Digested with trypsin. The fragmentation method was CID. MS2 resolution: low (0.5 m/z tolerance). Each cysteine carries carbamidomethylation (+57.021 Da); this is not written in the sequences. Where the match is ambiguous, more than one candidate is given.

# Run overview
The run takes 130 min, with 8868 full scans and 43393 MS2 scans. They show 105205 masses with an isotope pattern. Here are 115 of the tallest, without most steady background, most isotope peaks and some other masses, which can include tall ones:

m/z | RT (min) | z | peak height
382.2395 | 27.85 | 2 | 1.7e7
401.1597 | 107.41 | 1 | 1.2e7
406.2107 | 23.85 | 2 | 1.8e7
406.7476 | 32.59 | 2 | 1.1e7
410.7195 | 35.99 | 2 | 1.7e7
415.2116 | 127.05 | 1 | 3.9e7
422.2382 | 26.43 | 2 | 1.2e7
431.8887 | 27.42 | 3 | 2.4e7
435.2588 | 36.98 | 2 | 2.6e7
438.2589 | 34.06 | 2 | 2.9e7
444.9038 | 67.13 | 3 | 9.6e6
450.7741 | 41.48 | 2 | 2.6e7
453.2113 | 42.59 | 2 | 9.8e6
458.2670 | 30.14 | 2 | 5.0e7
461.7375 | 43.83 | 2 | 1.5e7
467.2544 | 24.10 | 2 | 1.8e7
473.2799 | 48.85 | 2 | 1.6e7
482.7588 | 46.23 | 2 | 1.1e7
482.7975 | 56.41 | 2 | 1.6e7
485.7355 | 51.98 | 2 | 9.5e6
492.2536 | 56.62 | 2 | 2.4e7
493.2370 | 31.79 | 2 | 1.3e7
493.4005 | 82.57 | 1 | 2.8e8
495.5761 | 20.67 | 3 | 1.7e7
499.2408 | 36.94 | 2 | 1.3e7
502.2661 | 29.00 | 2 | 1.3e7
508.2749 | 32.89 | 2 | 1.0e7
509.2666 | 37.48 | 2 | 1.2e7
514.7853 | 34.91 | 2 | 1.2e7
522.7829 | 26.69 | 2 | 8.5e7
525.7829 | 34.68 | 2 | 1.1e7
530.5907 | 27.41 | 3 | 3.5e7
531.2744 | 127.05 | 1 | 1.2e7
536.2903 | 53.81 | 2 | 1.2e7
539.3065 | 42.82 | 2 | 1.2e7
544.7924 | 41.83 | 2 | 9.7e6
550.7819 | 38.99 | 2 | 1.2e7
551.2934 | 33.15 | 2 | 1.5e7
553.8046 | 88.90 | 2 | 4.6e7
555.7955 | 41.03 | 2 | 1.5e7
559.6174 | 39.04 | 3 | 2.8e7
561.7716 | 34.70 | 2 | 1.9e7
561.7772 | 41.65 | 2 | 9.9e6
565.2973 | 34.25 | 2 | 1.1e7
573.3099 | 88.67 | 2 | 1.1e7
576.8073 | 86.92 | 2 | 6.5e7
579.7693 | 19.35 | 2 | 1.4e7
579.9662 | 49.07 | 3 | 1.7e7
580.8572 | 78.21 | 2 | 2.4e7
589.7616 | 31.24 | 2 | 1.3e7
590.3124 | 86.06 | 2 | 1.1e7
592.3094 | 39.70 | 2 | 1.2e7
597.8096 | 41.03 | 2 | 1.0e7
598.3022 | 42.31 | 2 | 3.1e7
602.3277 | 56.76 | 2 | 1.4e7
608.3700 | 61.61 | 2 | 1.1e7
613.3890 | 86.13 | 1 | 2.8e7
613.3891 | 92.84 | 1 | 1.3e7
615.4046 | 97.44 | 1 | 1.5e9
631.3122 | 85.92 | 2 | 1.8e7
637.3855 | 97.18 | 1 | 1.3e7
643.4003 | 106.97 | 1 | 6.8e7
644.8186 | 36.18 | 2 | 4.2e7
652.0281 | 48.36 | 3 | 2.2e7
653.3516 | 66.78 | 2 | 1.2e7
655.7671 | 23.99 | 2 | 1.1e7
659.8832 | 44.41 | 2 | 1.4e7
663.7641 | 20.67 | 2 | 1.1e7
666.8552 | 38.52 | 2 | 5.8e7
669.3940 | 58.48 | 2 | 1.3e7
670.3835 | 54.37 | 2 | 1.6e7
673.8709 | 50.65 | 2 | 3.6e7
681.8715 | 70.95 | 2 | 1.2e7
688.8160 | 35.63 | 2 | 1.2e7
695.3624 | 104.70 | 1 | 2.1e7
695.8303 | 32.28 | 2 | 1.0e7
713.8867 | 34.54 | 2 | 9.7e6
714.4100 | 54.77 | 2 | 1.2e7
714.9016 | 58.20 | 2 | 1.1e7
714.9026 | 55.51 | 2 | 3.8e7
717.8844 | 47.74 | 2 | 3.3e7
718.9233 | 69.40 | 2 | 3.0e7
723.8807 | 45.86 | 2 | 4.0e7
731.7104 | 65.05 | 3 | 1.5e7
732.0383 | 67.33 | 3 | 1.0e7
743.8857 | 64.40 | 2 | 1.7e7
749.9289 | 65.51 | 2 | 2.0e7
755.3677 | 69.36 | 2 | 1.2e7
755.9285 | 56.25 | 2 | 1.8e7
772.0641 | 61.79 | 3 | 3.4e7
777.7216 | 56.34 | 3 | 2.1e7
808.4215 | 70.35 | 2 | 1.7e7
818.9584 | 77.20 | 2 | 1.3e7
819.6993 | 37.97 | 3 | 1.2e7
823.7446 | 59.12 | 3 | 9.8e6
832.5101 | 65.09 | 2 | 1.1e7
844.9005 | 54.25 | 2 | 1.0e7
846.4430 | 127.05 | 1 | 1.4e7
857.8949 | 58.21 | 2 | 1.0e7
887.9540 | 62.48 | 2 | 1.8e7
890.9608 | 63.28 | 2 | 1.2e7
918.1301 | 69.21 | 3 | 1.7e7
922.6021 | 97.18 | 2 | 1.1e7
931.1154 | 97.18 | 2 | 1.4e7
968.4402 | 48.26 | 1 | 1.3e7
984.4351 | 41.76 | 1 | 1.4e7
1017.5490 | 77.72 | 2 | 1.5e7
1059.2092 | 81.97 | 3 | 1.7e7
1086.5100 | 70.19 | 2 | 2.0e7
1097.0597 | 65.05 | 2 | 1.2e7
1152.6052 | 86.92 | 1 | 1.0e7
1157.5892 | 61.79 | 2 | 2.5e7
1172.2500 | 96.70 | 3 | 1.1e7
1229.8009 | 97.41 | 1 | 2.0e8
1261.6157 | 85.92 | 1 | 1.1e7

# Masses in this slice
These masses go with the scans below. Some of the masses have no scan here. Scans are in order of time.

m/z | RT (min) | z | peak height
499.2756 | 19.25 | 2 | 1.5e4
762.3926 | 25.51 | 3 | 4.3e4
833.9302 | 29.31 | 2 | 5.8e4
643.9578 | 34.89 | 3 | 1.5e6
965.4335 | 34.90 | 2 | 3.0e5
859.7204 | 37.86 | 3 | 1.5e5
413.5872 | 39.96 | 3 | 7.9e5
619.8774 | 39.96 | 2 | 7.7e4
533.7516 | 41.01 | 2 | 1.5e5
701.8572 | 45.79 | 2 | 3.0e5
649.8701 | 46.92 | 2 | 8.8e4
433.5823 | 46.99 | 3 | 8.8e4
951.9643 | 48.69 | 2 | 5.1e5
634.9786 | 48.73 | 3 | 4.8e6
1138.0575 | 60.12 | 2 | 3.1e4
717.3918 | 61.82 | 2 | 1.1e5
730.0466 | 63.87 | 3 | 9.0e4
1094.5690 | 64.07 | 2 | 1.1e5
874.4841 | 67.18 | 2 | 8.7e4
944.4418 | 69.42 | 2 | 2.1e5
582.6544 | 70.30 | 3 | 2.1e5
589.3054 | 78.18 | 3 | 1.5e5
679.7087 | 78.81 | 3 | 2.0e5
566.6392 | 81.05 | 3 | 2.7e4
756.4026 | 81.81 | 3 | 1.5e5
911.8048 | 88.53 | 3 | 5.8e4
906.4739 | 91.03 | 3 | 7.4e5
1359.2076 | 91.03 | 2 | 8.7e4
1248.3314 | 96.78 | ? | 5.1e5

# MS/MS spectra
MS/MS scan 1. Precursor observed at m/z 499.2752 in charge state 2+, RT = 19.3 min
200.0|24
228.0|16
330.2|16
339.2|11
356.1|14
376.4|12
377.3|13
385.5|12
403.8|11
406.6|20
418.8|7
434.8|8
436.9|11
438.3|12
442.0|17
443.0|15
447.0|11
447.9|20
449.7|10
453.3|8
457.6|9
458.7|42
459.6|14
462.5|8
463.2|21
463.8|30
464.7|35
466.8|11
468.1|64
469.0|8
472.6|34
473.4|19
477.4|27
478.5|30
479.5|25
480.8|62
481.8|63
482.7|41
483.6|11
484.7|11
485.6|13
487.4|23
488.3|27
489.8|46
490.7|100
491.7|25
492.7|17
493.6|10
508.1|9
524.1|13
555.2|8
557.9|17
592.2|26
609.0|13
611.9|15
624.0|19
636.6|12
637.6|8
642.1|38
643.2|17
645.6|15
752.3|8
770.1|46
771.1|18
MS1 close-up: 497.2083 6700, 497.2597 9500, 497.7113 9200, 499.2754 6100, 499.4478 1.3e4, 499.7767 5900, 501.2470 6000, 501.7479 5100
Fragment ions: y4 (468.1); y5 +S (555.2); y6 +S (642.1); y7 +Q (770.1); b2 +NL (228.0); b3 +Q (356.1); a2 or y2-H2O (200.0); prec-H2O 2+ (489.8); y4 13C (469.0); y7 13C (771.1)
Peptide matches:
1. NLQSSLHAK (very high, 99%)

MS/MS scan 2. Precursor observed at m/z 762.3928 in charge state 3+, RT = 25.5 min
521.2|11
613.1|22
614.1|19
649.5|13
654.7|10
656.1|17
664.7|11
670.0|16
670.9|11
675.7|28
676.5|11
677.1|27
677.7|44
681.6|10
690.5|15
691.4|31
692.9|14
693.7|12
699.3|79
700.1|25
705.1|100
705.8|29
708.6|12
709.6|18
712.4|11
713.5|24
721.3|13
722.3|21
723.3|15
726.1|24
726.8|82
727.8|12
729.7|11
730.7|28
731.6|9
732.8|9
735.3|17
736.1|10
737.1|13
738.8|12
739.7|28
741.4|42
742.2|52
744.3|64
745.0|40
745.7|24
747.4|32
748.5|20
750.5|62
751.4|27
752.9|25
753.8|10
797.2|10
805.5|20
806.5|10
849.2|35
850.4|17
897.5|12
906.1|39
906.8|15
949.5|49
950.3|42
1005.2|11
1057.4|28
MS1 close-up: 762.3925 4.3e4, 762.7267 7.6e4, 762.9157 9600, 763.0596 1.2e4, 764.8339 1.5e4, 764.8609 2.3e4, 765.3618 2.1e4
Fragment ions: y14 2+ (677.7); y15 2+ +Q (741.4); y16 2+ +Q (805.5); y17 2+ +S (849.2); y18 2+ +N (906.1); y19 2+ +S (949.5); y21 3+ +SQ (705.1)
Peptide matches:
1. TASQSNSQQGAANANATVKPALR (high, 90%)

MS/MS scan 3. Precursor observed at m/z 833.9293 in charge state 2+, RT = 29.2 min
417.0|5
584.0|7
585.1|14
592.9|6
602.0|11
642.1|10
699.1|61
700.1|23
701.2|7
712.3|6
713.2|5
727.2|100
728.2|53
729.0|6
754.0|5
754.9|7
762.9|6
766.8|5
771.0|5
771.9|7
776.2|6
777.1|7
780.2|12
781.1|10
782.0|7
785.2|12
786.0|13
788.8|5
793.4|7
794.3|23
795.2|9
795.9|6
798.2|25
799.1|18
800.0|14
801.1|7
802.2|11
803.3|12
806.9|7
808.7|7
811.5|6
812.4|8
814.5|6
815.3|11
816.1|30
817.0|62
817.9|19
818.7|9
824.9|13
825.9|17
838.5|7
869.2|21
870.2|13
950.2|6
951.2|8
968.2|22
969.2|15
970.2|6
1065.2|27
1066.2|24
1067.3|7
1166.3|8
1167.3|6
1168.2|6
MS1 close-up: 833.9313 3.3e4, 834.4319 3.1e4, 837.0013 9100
Fragment ions: y3 +NQR (417.0); y5 +PA (585.1); y6 +G (642.1); y12 (1166.3); b6 (602.0); b6-H2O (584.0); y7 or b7 (699.1); y8 or b8 (798.2); y9 or b9 (869.2); b10 or y10 (968.2); b12-NH3 or y11 (1065.2); prec-H2O 2+ (824.9); y12 13C (1167.3)
Peptide matches:
1. AAETQTPVAVGGPANQR (very high, 99%)

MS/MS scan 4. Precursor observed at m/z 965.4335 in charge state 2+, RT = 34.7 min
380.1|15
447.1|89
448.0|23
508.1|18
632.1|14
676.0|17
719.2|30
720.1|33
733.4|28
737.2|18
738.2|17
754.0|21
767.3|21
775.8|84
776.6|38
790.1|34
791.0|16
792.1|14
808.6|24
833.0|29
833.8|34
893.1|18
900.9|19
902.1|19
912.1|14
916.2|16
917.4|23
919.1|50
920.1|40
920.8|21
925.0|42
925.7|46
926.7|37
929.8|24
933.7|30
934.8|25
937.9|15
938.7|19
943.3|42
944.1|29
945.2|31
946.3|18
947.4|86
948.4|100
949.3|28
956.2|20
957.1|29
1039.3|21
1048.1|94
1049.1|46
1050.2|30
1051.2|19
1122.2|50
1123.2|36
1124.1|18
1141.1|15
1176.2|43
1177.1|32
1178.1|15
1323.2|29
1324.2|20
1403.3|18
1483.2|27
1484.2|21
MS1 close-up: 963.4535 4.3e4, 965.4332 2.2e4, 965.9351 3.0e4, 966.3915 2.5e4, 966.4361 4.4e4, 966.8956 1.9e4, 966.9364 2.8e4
Fragment ions: y4 (447.1); y6 +ND (676.0); y7 +N (790.1); y8 +E (919.1); y9 +E (1048.1); y10 +K (1176.2); y11 +F (1323.2); y12 2+ +N (719.2); y13 2+ +L (775.8); b3 +TYD (380.1); b6 +LNF (754.0); b12 (1483.2); y8-NH3 (902.1); b6-NH3 (737.2); b9-H2O (1122.2); prec-H2O 2+ (956.2); y4 13C (448.0); y7 13C (791.0); y9 13C (1049.1); b9-H2O 13C (1123.2); y10 13C (1177.1); y11 13C (1324.2); b12 13C (1484.2)
Peptide matches:
1. TYDLNFKEENNDGSQR (very high, 99%)

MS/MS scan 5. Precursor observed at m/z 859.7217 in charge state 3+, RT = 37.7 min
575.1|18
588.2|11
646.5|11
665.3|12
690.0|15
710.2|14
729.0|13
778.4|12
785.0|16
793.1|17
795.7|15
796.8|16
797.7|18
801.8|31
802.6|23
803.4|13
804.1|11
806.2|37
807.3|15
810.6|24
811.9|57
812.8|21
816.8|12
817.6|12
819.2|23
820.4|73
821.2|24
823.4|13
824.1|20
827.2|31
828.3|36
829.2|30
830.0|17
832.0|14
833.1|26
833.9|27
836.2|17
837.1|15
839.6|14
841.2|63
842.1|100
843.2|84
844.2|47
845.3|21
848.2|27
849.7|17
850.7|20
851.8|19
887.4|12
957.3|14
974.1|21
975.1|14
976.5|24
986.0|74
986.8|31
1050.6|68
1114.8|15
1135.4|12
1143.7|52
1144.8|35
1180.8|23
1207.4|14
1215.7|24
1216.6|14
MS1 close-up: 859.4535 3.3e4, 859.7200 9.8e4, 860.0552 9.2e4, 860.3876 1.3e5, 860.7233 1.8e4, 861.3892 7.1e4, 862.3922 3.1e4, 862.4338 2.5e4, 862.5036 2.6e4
Fragment ions: y21 2+ (986.0); y22 2+ +E (1050.6); y24 2+ +GE (1143.7); y25 3+ +F (811.9); b19 2+ (887.4); b25 2+ (1180.8)
Peptide matches:
1. SGFGEEGSGLSHGGSEQLGNDATNAAK (very high, 99%)

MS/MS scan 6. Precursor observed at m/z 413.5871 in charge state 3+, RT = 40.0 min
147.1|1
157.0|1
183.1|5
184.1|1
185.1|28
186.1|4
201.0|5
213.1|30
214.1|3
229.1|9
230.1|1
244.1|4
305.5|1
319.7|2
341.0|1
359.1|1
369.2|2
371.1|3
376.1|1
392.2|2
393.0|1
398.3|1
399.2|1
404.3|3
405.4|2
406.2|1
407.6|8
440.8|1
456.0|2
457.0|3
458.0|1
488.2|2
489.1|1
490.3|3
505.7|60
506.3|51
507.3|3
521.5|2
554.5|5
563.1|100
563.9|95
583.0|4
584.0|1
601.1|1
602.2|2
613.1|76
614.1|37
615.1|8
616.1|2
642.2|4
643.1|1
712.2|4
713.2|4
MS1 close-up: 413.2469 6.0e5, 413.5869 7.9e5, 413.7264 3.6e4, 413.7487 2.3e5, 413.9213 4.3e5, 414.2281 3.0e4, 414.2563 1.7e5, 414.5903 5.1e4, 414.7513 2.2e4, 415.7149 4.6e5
Fragment ions: y4 (488.2); y9 2+ (505.7); y10 2+ +D (563.1); b2 +ID (229.1); b9 2+ (490.3); a2 (201.0); prec-H2O 3+ (407.6)
Peptide matches:
1. IDGRPVIEVIK (very high, 99%)

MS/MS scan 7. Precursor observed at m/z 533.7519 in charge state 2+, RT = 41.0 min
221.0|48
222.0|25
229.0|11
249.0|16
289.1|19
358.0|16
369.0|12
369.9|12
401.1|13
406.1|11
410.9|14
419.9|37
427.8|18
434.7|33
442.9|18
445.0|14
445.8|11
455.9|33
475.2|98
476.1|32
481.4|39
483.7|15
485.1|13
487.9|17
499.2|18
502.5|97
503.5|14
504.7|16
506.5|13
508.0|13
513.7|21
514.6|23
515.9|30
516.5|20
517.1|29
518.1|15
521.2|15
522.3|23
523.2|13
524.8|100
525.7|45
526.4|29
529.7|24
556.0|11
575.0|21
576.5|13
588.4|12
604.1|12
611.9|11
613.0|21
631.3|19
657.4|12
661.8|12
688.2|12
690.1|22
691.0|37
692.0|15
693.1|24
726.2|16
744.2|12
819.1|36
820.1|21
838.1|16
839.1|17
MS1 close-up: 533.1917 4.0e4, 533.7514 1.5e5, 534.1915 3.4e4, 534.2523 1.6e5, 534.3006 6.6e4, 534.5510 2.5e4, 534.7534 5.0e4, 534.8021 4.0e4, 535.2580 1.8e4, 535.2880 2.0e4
Fragment ions: y2 +NR (289.1); y3 +W (475.2); y5 +SE (691.0); y6 2+ +F (419.9); b2 +EV (229.0); b3-H2O (358.0); prec-H2O 2+ (524.8); y3 13C (476.1); y5 13C (692.0)
Peptide matches:
1. EVFSEWNR (moderate, 75%)
2. none of these (very low, 25%)

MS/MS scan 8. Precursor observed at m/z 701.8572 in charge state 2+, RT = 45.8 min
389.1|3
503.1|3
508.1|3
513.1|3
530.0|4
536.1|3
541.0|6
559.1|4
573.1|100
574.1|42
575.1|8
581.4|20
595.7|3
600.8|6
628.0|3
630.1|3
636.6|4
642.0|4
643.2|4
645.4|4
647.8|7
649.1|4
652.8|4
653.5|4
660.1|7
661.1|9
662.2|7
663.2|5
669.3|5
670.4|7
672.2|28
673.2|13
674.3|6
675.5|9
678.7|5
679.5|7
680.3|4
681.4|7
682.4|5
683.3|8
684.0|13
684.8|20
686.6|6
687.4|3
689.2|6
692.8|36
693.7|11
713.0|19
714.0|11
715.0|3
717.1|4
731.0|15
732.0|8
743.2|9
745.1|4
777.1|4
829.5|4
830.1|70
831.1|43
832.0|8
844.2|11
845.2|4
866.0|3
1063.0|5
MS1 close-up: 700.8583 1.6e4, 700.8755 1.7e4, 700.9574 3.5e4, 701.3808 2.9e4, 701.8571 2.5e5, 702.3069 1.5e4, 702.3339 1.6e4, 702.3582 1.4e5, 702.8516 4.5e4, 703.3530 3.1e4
Fragment ions: y3 +LEK (389.1); y5 +PS (573.1); y6 +V (672.2); y7 +A (743.2); y8 +T (844.2); b6 (559.1); b7 +T (660.1); b8 +A (731.0); b9 +V (830.1); b6-H2O (541.0); b7-H2O (642.0); b8-H2O (713.0); prec-H2O 2+ (692.8); y5 13C (574.1); y6 13C (673.2); b8-H2O 13C (714.0); b8 13C (732.0); b9 13C (831.1); y8 13C (845.2)
Peptide matches:
1. (ac)-AAASSETAVPSLEK (very high, 99%)

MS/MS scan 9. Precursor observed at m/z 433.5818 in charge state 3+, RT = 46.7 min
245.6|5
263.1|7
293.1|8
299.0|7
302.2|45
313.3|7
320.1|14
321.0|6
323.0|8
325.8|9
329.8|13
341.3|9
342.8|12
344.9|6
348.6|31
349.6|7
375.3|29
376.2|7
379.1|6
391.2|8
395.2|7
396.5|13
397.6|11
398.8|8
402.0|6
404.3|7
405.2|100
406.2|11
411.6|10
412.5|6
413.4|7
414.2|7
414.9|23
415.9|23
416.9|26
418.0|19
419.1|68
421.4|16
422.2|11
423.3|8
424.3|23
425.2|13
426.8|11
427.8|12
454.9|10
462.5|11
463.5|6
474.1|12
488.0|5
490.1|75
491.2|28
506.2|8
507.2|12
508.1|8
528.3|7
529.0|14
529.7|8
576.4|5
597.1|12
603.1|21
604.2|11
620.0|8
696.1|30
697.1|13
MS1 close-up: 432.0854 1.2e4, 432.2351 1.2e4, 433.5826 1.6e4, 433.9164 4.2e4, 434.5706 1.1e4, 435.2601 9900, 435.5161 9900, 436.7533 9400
Fragment ions: y4 (490.1); y5 +L (603.1); y5 2+ (302.2); b5 (597.1); b5 2+ (299.0); b6 +V (696.1); b6 2+ (348.6); b7 2+ +L (405.2); b8 2+ +D (462.5); b9 2+ +S (506.2); y4 13C (491.2); y5 13C (604.2); b6 13C (697.1)
Peptide matches:
1. KIPEEVLDSIR (very high, 98%)

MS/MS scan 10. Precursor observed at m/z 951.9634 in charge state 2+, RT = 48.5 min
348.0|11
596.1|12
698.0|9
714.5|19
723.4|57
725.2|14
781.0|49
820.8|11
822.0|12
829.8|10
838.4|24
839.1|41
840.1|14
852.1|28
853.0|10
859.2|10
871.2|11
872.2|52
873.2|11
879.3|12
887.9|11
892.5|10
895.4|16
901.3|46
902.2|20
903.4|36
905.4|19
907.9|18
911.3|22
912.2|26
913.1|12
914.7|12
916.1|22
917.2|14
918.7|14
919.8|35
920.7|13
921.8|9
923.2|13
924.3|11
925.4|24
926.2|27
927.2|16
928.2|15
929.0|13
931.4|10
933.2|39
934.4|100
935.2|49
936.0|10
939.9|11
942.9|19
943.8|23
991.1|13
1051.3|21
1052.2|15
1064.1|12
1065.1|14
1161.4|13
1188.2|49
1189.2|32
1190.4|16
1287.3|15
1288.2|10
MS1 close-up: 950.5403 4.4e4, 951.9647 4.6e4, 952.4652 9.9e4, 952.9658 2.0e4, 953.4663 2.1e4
Fragment ions: y4 (348.0); y6 +TF (596.1); y7 +E (725.2); y8 +N (839.1); y10 +VL (1051.3); y11 +H (1188.2); y12 +V (1287.3); y14 2+ +GT (723.4); y15 2+ +D (781.0); y16 2+ +D (838.4); y17 2+ +N (895.4); b8 (852.1); b10 +VL (1064.1); b7-NH3 (698.0); b9-H2O (933.2); b11-NH3 (1161.4); prec-H2O 2+ (942.9); y8 13C (840.1); b8 13C (853.0); y10 13C (1052.2); y11 13C (1189.2); y12 13C (1288.2)
Peptide matches:
1. LNDDGTVHVLNETFSGGK (very high, 99%)

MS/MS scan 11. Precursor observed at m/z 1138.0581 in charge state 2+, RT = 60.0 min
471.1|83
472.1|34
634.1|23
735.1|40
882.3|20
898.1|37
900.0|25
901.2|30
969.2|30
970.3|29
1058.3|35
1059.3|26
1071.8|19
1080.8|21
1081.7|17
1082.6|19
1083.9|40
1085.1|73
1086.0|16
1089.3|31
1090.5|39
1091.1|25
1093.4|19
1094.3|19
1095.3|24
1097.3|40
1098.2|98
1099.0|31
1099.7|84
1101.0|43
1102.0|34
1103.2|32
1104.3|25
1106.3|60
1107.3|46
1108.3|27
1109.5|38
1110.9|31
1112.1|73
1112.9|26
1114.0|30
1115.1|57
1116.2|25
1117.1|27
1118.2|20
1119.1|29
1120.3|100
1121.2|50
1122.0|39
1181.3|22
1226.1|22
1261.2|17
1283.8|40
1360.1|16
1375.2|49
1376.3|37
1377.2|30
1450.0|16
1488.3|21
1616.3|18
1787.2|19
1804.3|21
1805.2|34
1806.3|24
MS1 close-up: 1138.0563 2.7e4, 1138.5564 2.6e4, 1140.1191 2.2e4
Fragment ions: y4 (471.1); y5 +Y (634.1); y6 +T (735.1); y7 +Y (898.1); y8 +A (969.2); y9 +E (1098.2); y10 +Y (1261.2); y11 +N (1375.2); y12 +I (1488.3); y15 2+ +GQQ (901.2); b8 (900.0); b8-H2O (882.3); y4 13C (472.1); y11 13C (1376.3)
Peptide matches:
1. LSCLGQQINYEAYTYPVQK (very high, 99%)

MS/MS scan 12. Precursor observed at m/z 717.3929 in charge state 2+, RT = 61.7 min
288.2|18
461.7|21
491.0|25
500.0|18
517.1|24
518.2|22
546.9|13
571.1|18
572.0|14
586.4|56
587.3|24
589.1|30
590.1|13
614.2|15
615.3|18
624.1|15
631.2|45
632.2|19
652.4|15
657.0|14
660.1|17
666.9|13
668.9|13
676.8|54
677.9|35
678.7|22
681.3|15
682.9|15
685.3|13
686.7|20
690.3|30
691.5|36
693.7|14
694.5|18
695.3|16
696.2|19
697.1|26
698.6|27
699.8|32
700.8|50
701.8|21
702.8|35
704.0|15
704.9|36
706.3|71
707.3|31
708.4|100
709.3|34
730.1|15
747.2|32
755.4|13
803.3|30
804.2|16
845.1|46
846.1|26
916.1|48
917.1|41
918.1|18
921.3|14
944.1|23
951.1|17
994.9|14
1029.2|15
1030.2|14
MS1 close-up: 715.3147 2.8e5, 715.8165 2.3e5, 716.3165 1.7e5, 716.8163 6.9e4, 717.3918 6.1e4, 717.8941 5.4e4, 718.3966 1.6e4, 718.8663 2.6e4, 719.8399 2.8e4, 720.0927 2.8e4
Fragment ions: y4 (517.1); y5 +N (631.2); y6 +V (730.1); y7 +D (845.1); y8 +A (916.1); y9 +L (1029.2); b6 (589.1); b8 +DV (803.3); b6-H2O (571.1); b5-H2O or y4-NH3 (500.0); prec-H2O 2+ (708.4); b6 13C (590.1); y5 13C (632.2); b8 13C (804.2); y7 13C (846.1)
Peptide matches:
1. GSLFLADVNTQLR (very high, 99%)

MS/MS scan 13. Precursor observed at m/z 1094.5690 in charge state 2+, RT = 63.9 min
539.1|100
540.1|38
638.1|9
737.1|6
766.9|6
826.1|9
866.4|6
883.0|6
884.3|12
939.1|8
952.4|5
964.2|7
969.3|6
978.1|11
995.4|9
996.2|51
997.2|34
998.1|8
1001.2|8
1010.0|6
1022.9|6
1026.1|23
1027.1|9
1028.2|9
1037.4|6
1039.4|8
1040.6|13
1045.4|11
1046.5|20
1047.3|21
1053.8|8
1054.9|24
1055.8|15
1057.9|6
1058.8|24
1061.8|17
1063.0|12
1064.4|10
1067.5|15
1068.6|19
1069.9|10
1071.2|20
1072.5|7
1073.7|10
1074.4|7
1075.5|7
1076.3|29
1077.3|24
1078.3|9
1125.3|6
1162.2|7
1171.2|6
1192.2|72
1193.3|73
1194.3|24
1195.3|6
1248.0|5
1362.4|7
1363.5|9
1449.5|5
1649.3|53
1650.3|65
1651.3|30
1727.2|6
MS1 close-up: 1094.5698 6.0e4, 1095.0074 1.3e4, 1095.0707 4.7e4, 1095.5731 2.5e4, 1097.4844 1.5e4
Fragment ions: y5 (539.1); y6 +V (638.1); y11 (1192.2); y13 +GI (1362.4); y14 +S (1449.5); y19 2+ (1058.8); b7 (826.1); b8 +G (883.0); b9 +I (996.2); b15 (1649.3); b9-H2O (978.1); y5 13C (540.1); b9 13C (997.2); b15 13C (1650.3)
Peptide matches:
1. AVEYLYSGIPEQAEVPPVAR (high, 90%)

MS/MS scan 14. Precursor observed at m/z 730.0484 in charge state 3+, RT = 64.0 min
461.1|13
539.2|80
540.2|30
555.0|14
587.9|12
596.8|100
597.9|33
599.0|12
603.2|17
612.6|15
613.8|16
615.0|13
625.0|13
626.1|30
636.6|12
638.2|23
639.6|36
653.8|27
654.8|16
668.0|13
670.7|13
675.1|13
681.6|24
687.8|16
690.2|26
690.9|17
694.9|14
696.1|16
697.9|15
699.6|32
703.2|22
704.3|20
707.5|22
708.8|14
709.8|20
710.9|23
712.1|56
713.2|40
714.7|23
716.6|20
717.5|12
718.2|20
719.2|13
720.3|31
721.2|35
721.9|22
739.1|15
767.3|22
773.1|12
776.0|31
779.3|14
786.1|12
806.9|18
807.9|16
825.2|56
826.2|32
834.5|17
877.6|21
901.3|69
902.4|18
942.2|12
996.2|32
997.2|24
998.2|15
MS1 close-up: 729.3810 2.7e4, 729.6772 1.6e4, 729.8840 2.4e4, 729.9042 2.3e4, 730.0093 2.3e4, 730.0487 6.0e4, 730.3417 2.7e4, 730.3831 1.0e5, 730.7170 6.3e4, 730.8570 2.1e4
Same neutral mass as scan 13, in a different charge state and at about the same time. The peaks in common include scan 13's b9, y5 and y6.
Fragment ions: y5 (539.2); y6 +V (638.2); y7 +E (767.3); y11 2+ (596.8); y13 2+ +GI (681.6); y15 2+ +YS (806.9); b6 (739.1); b9 +SGI (996.2); b14 2+ (776.0); b15 2+ +V (825.2); b6-H2O (721.2); y5 13C (540.2); b9 13C (997.2)
Peptide matches:
1. AVEYLYSGIPEQAEVPPVAR (high, 90%)

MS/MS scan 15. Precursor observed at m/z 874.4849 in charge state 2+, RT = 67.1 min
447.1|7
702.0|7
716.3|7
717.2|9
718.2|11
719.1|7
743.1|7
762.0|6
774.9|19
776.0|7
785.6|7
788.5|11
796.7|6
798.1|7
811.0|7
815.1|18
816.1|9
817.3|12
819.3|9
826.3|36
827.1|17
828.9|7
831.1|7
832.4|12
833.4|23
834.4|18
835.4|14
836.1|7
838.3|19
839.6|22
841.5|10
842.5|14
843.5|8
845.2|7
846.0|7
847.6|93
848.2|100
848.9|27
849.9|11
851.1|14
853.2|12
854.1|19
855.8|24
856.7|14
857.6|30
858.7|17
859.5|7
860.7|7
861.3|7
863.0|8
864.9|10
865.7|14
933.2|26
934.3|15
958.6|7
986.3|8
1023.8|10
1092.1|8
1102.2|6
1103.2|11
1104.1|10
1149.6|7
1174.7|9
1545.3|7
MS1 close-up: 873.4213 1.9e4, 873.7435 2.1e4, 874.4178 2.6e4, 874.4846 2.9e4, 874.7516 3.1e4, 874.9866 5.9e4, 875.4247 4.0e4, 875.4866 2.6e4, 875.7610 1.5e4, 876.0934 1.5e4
Fragment ions: y8 (718.2); y9 +G (774.9); y11 +GT (933.2); y13 +GI (1103.2); b7 (702.0); b8 +I (815.1); b9-H2O (854.1); y9 13C (776.0); b8 13C (816.1); y11 13C (934.3)
Peptide matches:
1. VDIFVAGIGTGGTISGVGK (high, 90%)

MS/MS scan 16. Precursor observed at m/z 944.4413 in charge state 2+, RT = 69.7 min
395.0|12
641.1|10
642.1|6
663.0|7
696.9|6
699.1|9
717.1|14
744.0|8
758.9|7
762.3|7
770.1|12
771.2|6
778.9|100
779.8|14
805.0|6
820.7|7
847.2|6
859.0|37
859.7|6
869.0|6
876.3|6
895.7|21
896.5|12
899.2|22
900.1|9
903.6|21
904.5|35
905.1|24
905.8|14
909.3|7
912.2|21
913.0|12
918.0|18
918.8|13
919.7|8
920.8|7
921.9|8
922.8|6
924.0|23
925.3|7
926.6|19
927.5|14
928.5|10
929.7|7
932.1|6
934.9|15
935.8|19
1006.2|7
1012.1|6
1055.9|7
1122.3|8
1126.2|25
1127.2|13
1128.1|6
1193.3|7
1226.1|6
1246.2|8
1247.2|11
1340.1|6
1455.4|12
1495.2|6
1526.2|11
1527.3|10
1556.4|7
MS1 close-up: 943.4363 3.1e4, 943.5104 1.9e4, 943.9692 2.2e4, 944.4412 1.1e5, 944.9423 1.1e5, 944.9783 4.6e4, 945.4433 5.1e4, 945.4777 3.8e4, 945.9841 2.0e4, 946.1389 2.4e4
Fragment ions: y3 +M(ox)TK (395.0); y5 +FV (641.1); y6 +E (770.1); y7 +E (899.2); y8 +L (1012.1); y9 +N (1126.2); y12 +DDV (1455.4); b6 (663.0); b7 +V (762.3); b8 +N (876.3); b11 +LEE (1247.2); b7-H2O (744.0); y6 13C (771.2); y7 13C (900.1); y9 13C (1127.2)
Peptide matches:
1. M(ox)TLADDVNLEEFVM(ox)TK (low, 60%)
2. MTLSDDVNLEEFVM(ox)TK (low, 40%)
The evidence is split between these peptides.

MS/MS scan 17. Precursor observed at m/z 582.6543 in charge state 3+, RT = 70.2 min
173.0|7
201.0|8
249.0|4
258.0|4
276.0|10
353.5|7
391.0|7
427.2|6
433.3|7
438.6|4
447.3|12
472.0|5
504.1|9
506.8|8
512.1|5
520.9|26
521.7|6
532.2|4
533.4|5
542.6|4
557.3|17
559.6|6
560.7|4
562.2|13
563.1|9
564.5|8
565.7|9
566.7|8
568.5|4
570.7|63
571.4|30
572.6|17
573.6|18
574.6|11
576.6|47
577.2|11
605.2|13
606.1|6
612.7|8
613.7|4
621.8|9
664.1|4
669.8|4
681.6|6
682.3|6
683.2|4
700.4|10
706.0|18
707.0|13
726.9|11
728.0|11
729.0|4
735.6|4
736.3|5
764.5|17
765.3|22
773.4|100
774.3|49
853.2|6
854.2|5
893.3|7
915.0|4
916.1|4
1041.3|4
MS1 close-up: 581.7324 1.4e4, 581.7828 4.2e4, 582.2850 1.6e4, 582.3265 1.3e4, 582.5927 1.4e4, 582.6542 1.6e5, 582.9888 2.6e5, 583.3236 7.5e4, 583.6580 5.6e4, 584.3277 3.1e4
Fragment ions: y2 +EK (276.0); y3 +D (391.0); y4 +I (504.1); y5 +T (605.2); y6 +T (706.0); y6 2+ (353.5); y7 +F (853.2); y7 2+ (427.2); y9 2+ +PL (532.2); y12 2+ +VHV (700.4); y13 2+ +F (773.4); b2 +SL (201.0); b8 (893.3); b9 2+ +F (520.9); b11 2+ +TT (621.8); y2-H2O (258.0); b10-H2O 2+ (562.2); b13-H2O 2+ (726.9); a2 (173.0); b8 2+ or b4 (447.3); prec-H2O 3+ (576.6); y5 13C (606.1)
Peptide matches:
1. SLFVHVPLFTTIDEK (very high, 99%)

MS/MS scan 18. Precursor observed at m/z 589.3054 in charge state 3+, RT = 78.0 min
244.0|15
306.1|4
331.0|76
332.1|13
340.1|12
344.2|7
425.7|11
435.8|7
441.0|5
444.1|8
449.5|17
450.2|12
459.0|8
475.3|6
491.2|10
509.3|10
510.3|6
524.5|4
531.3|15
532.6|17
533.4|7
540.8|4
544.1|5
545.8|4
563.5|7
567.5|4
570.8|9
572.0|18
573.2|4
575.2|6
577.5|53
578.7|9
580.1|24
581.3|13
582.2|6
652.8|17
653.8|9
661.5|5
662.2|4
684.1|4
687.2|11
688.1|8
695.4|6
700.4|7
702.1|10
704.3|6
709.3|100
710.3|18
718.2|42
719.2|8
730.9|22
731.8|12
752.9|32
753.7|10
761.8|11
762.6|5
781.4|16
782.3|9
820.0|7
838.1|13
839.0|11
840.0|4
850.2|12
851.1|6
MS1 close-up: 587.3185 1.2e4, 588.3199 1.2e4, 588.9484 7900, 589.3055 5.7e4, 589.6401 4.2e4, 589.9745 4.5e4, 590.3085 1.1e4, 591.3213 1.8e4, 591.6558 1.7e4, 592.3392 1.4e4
Fragment ions: y2 +PK (244.0); y3 +S (331.0); y4 +L (444.1); y5 +E (573.2); y6 +N (687.2); y7 +Y (850.2); y7 2+ (425.7); y8 2+ +V (475.3); y9 2+ +D (532.6); y13 2+ (730.9); y14 2+ +T (781.4); b3 +GFT (306.1); b7 (702.1); b13 2+ (718.2); b14 2+ +S (761.8); b10-H2O 2+ (531.3); b12-H2O 2+ (652.8); b13-H2O 2+ (709.3); b14-H2O 2+ (752.9); y7 13C (851.1)
Peptide matches:
1. GFTPSLVDVYNELSPK (very high, 99%)

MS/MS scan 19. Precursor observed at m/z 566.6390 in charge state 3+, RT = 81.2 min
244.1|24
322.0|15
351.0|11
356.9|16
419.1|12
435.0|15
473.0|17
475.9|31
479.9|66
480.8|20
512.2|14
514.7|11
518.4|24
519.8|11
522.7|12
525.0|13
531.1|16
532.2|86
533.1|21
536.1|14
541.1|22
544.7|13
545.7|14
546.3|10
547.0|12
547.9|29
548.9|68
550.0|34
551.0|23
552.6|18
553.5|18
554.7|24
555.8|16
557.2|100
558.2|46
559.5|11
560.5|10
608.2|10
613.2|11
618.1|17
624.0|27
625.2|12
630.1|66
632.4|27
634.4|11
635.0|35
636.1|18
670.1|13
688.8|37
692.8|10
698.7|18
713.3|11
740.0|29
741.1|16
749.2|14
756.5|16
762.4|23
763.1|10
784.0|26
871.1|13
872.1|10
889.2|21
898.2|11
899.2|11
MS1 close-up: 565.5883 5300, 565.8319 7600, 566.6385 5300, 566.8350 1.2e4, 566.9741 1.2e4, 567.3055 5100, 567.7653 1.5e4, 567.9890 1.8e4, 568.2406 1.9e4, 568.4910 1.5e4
Fragment ions: y2 +FR (322.0); y8 2+ (479.9); b8 2+ (419.1); b9 2+ +L (475.9); b10 2+ +L (532.2); b12 2+ +AE (632.4); b13 2+ +I (688.8); b14 2+ +F (762.4)
Peptide matches:
1. SHEFPAAPLLAEIFR (very high, 99%)

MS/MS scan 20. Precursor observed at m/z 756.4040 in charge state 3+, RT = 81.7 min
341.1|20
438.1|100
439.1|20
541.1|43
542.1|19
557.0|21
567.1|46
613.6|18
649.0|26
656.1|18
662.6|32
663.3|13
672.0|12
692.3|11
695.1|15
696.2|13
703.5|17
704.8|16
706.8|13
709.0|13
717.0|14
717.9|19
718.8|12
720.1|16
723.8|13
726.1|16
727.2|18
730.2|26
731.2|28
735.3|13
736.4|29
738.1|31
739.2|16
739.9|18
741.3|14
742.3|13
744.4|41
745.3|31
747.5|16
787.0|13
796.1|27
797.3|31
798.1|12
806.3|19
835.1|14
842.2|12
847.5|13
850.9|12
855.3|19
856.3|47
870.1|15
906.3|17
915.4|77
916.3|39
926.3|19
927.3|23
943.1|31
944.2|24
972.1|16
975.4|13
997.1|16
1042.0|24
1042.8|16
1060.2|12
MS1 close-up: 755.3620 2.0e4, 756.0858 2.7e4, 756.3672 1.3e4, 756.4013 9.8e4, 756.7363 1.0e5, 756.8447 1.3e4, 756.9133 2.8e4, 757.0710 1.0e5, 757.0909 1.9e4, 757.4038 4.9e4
Fragment ions: y3 +PPK (341.1); y4 +P (438.1); y5 +E (567.1); y6 +Q (695.1); y7 +T (796.1); y8 +F (943.1); y13 2+ (706.8); y15 2+ +AQ (806.3); y16 2+ +V (856.3); y20 2+ (1042.0); b6 (557.0); b7 +V (656.1); b8 +A (727.2); b9 +Q (855.3); b10 +A (926.3); b14 2+ (662.6); b15 2+ +F (736.4); b16 2+ +T (787.0); b17 2+ +Q (850.9); b18 2+ +E (915.4); y4 13C (439.1); y8 13C (944.2)
Peptide matches:
1. ALDSGIVAQAALDVFTQEPPPK (very high, 99%)

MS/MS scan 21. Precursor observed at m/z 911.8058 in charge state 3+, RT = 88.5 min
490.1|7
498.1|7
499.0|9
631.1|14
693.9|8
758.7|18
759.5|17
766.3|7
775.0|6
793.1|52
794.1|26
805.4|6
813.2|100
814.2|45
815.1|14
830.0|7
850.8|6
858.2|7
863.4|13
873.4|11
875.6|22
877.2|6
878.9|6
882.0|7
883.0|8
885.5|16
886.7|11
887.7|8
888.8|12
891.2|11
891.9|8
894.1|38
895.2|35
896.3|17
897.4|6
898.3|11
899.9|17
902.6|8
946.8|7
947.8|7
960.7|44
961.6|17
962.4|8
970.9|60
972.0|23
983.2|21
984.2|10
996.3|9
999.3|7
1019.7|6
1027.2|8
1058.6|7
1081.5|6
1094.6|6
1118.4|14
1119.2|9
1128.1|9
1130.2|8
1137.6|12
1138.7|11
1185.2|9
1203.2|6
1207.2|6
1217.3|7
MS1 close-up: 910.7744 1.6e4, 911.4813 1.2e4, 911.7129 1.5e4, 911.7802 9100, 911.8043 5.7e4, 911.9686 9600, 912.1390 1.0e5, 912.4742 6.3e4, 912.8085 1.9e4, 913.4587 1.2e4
Fragment ions: y4 (490.1); y7 +PLL (813.2); y9 +GI (983.2); y10 +W(ox) (1185.2); y17 2+ (970.9); y20 2+ +PVV (1118.4); b5 (498.1); b8 +PVV (793.1); b9 +T (894.1); b16 2+ (875.6); b18 2+ +GI (960.7); b8 13C (794.1); y7 13C (814.2); y9 13C (984.2)
Peptide matches:
1. AEEPAPVVTPEEVSIW(ox)GIPLLADER (very low, 35%)
2. none of these (moderate, 65%)

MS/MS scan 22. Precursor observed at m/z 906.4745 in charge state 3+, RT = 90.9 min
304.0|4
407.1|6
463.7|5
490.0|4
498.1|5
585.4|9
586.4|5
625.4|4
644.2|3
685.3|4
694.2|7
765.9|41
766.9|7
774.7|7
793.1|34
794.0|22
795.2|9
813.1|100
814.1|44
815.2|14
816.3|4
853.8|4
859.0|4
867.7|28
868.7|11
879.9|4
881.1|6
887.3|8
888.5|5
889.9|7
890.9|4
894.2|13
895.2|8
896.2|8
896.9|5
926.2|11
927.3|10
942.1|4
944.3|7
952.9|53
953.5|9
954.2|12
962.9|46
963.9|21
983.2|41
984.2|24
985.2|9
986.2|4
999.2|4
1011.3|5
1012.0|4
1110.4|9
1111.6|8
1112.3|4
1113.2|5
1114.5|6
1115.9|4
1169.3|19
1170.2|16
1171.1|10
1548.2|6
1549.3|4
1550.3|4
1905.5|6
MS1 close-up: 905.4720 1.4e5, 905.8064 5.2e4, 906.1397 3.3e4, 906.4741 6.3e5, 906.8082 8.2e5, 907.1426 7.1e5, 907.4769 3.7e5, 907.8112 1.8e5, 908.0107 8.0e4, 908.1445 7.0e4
Fragment ions: y2 +ER (304.0); y4 +AD (490.0); y7 +PLL (813.1); y7 2+ (407.1); y8 +I (926.2); y8 2+ (463.7); y9 +G (983.2); y10 +W (1169.3); y10 2+ (585.4); y12 2+ +SI (685.3); y17 2+ (962.9); y20 2+ +PVV (1110.4); b5 (498.1); b8 +PVV (793.1); b9 +T (894.2); b15 2+ (774.7); b16 2+ +W (867.7); b17 2+ +G (896.2); b18 2+ +I (952.9); b21 2+ +PLL (1114.5); b15-H2O 2+ (765.9); b17-H2O 2+ (887.3); y17-NH3 2+ or y17-H2O 2+ (954.2); b8 13C (794.0); y7 13C (814.1); b9 13C (895.2); y9 13C (984.2); y10 13C (1170.2)
Peptide matches:
1. AEEPAPVVTPEEVSIWGIPLLADER (high, 90%)

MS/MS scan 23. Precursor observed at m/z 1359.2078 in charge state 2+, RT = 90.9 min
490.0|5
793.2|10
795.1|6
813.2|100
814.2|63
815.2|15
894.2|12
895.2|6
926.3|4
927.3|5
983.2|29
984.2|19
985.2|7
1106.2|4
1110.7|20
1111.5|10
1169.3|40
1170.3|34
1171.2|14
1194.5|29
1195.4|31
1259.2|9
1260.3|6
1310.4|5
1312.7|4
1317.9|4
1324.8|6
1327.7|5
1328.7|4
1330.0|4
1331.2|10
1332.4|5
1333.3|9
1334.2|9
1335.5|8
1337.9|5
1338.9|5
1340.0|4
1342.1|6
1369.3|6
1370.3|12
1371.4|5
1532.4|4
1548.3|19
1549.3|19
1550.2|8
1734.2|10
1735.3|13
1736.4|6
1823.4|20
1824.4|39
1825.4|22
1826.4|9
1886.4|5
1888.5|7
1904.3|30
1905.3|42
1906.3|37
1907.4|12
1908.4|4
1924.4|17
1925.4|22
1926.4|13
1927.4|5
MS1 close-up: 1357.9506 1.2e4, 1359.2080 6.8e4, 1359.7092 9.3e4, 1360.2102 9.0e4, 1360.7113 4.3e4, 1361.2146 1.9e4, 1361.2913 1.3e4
Fragment ions: y16 (1824.4); y17 +T (1925.4); b16 (1735.3); b18 +GI (1905.3); b16 13C (1736.4); y16 13C (1825.4); b18 13C (1906.3); y17 13C (1926.4)
Peptide matches:
1. AEEPAPVVTPEEVSIWGIPLLADER (high, 90%)

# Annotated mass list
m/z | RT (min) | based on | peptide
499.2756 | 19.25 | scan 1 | NLQSSLHAK
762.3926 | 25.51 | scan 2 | TASQSNSQQGAANANATVKPALR
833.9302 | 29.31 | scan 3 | AAETQTPVAVGGPANQR
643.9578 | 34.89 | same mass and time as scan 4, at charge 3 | TYDLNFKEENNDGSQR
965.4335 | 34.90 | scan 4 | TYDLNFKEENNDGSQR
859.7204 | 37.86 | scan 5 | SGFGEEGSGLSHGGSEQLGNDATNAAK
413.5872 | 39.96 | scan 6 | IDGRPVIEVIK
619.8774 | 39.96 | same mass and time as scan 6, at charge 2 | IDGRPVIEVIK
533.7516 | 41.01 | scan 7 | EVFSEWNR (uncertain)
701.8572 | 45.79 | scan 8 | (ac)-AAASSETAVPSLEK
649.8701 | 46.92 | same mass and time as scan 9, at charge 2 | KIPEEVLDSIR
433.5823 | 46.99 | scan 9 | KIPEEVLDSIR
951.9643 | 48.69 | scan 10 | LNDDGTVHVLNETFSGGK
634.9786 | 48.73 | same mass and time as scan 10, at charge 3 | LNDDGTVHVLNETFSGGK
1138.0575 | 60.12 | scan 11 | LSCLGQQINYEAYTYPVQK
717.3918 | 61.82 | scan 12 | GSLFLADVNTQLR
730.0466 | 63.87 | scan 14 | AVEYLYSGIPEQAEVPPVAR
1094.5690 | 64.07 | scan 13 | AVEYLYSGIPEQAEVPPVAR
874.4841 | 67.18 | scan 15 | VDIFVAGIGTGGTISGVGK
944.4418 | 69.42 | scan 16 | M(ox)TLADDVNLEEFVM(ox)TK (uncertain)
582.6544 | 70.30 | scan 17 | SLFVHVPLFTTIDEK
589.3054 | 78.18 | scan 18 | GFTPSLVDVYNELSPK
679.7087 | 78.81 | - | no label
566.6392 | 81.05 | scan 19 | SHEFPAAPLLAEIFR
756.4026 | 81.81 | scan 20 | ALDSGIVAQAALDVFTQEPPPK
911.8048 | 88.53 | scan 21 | AEEPAPVVTPEEVSIW(ox)GIPLLADER (only a guess)
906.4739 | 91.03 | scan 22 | AEEPAPVVTPEEVSIWGIPLLADER
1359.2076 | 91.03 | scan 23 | AEEPAPVVTPEEVSIWGIPLLADER
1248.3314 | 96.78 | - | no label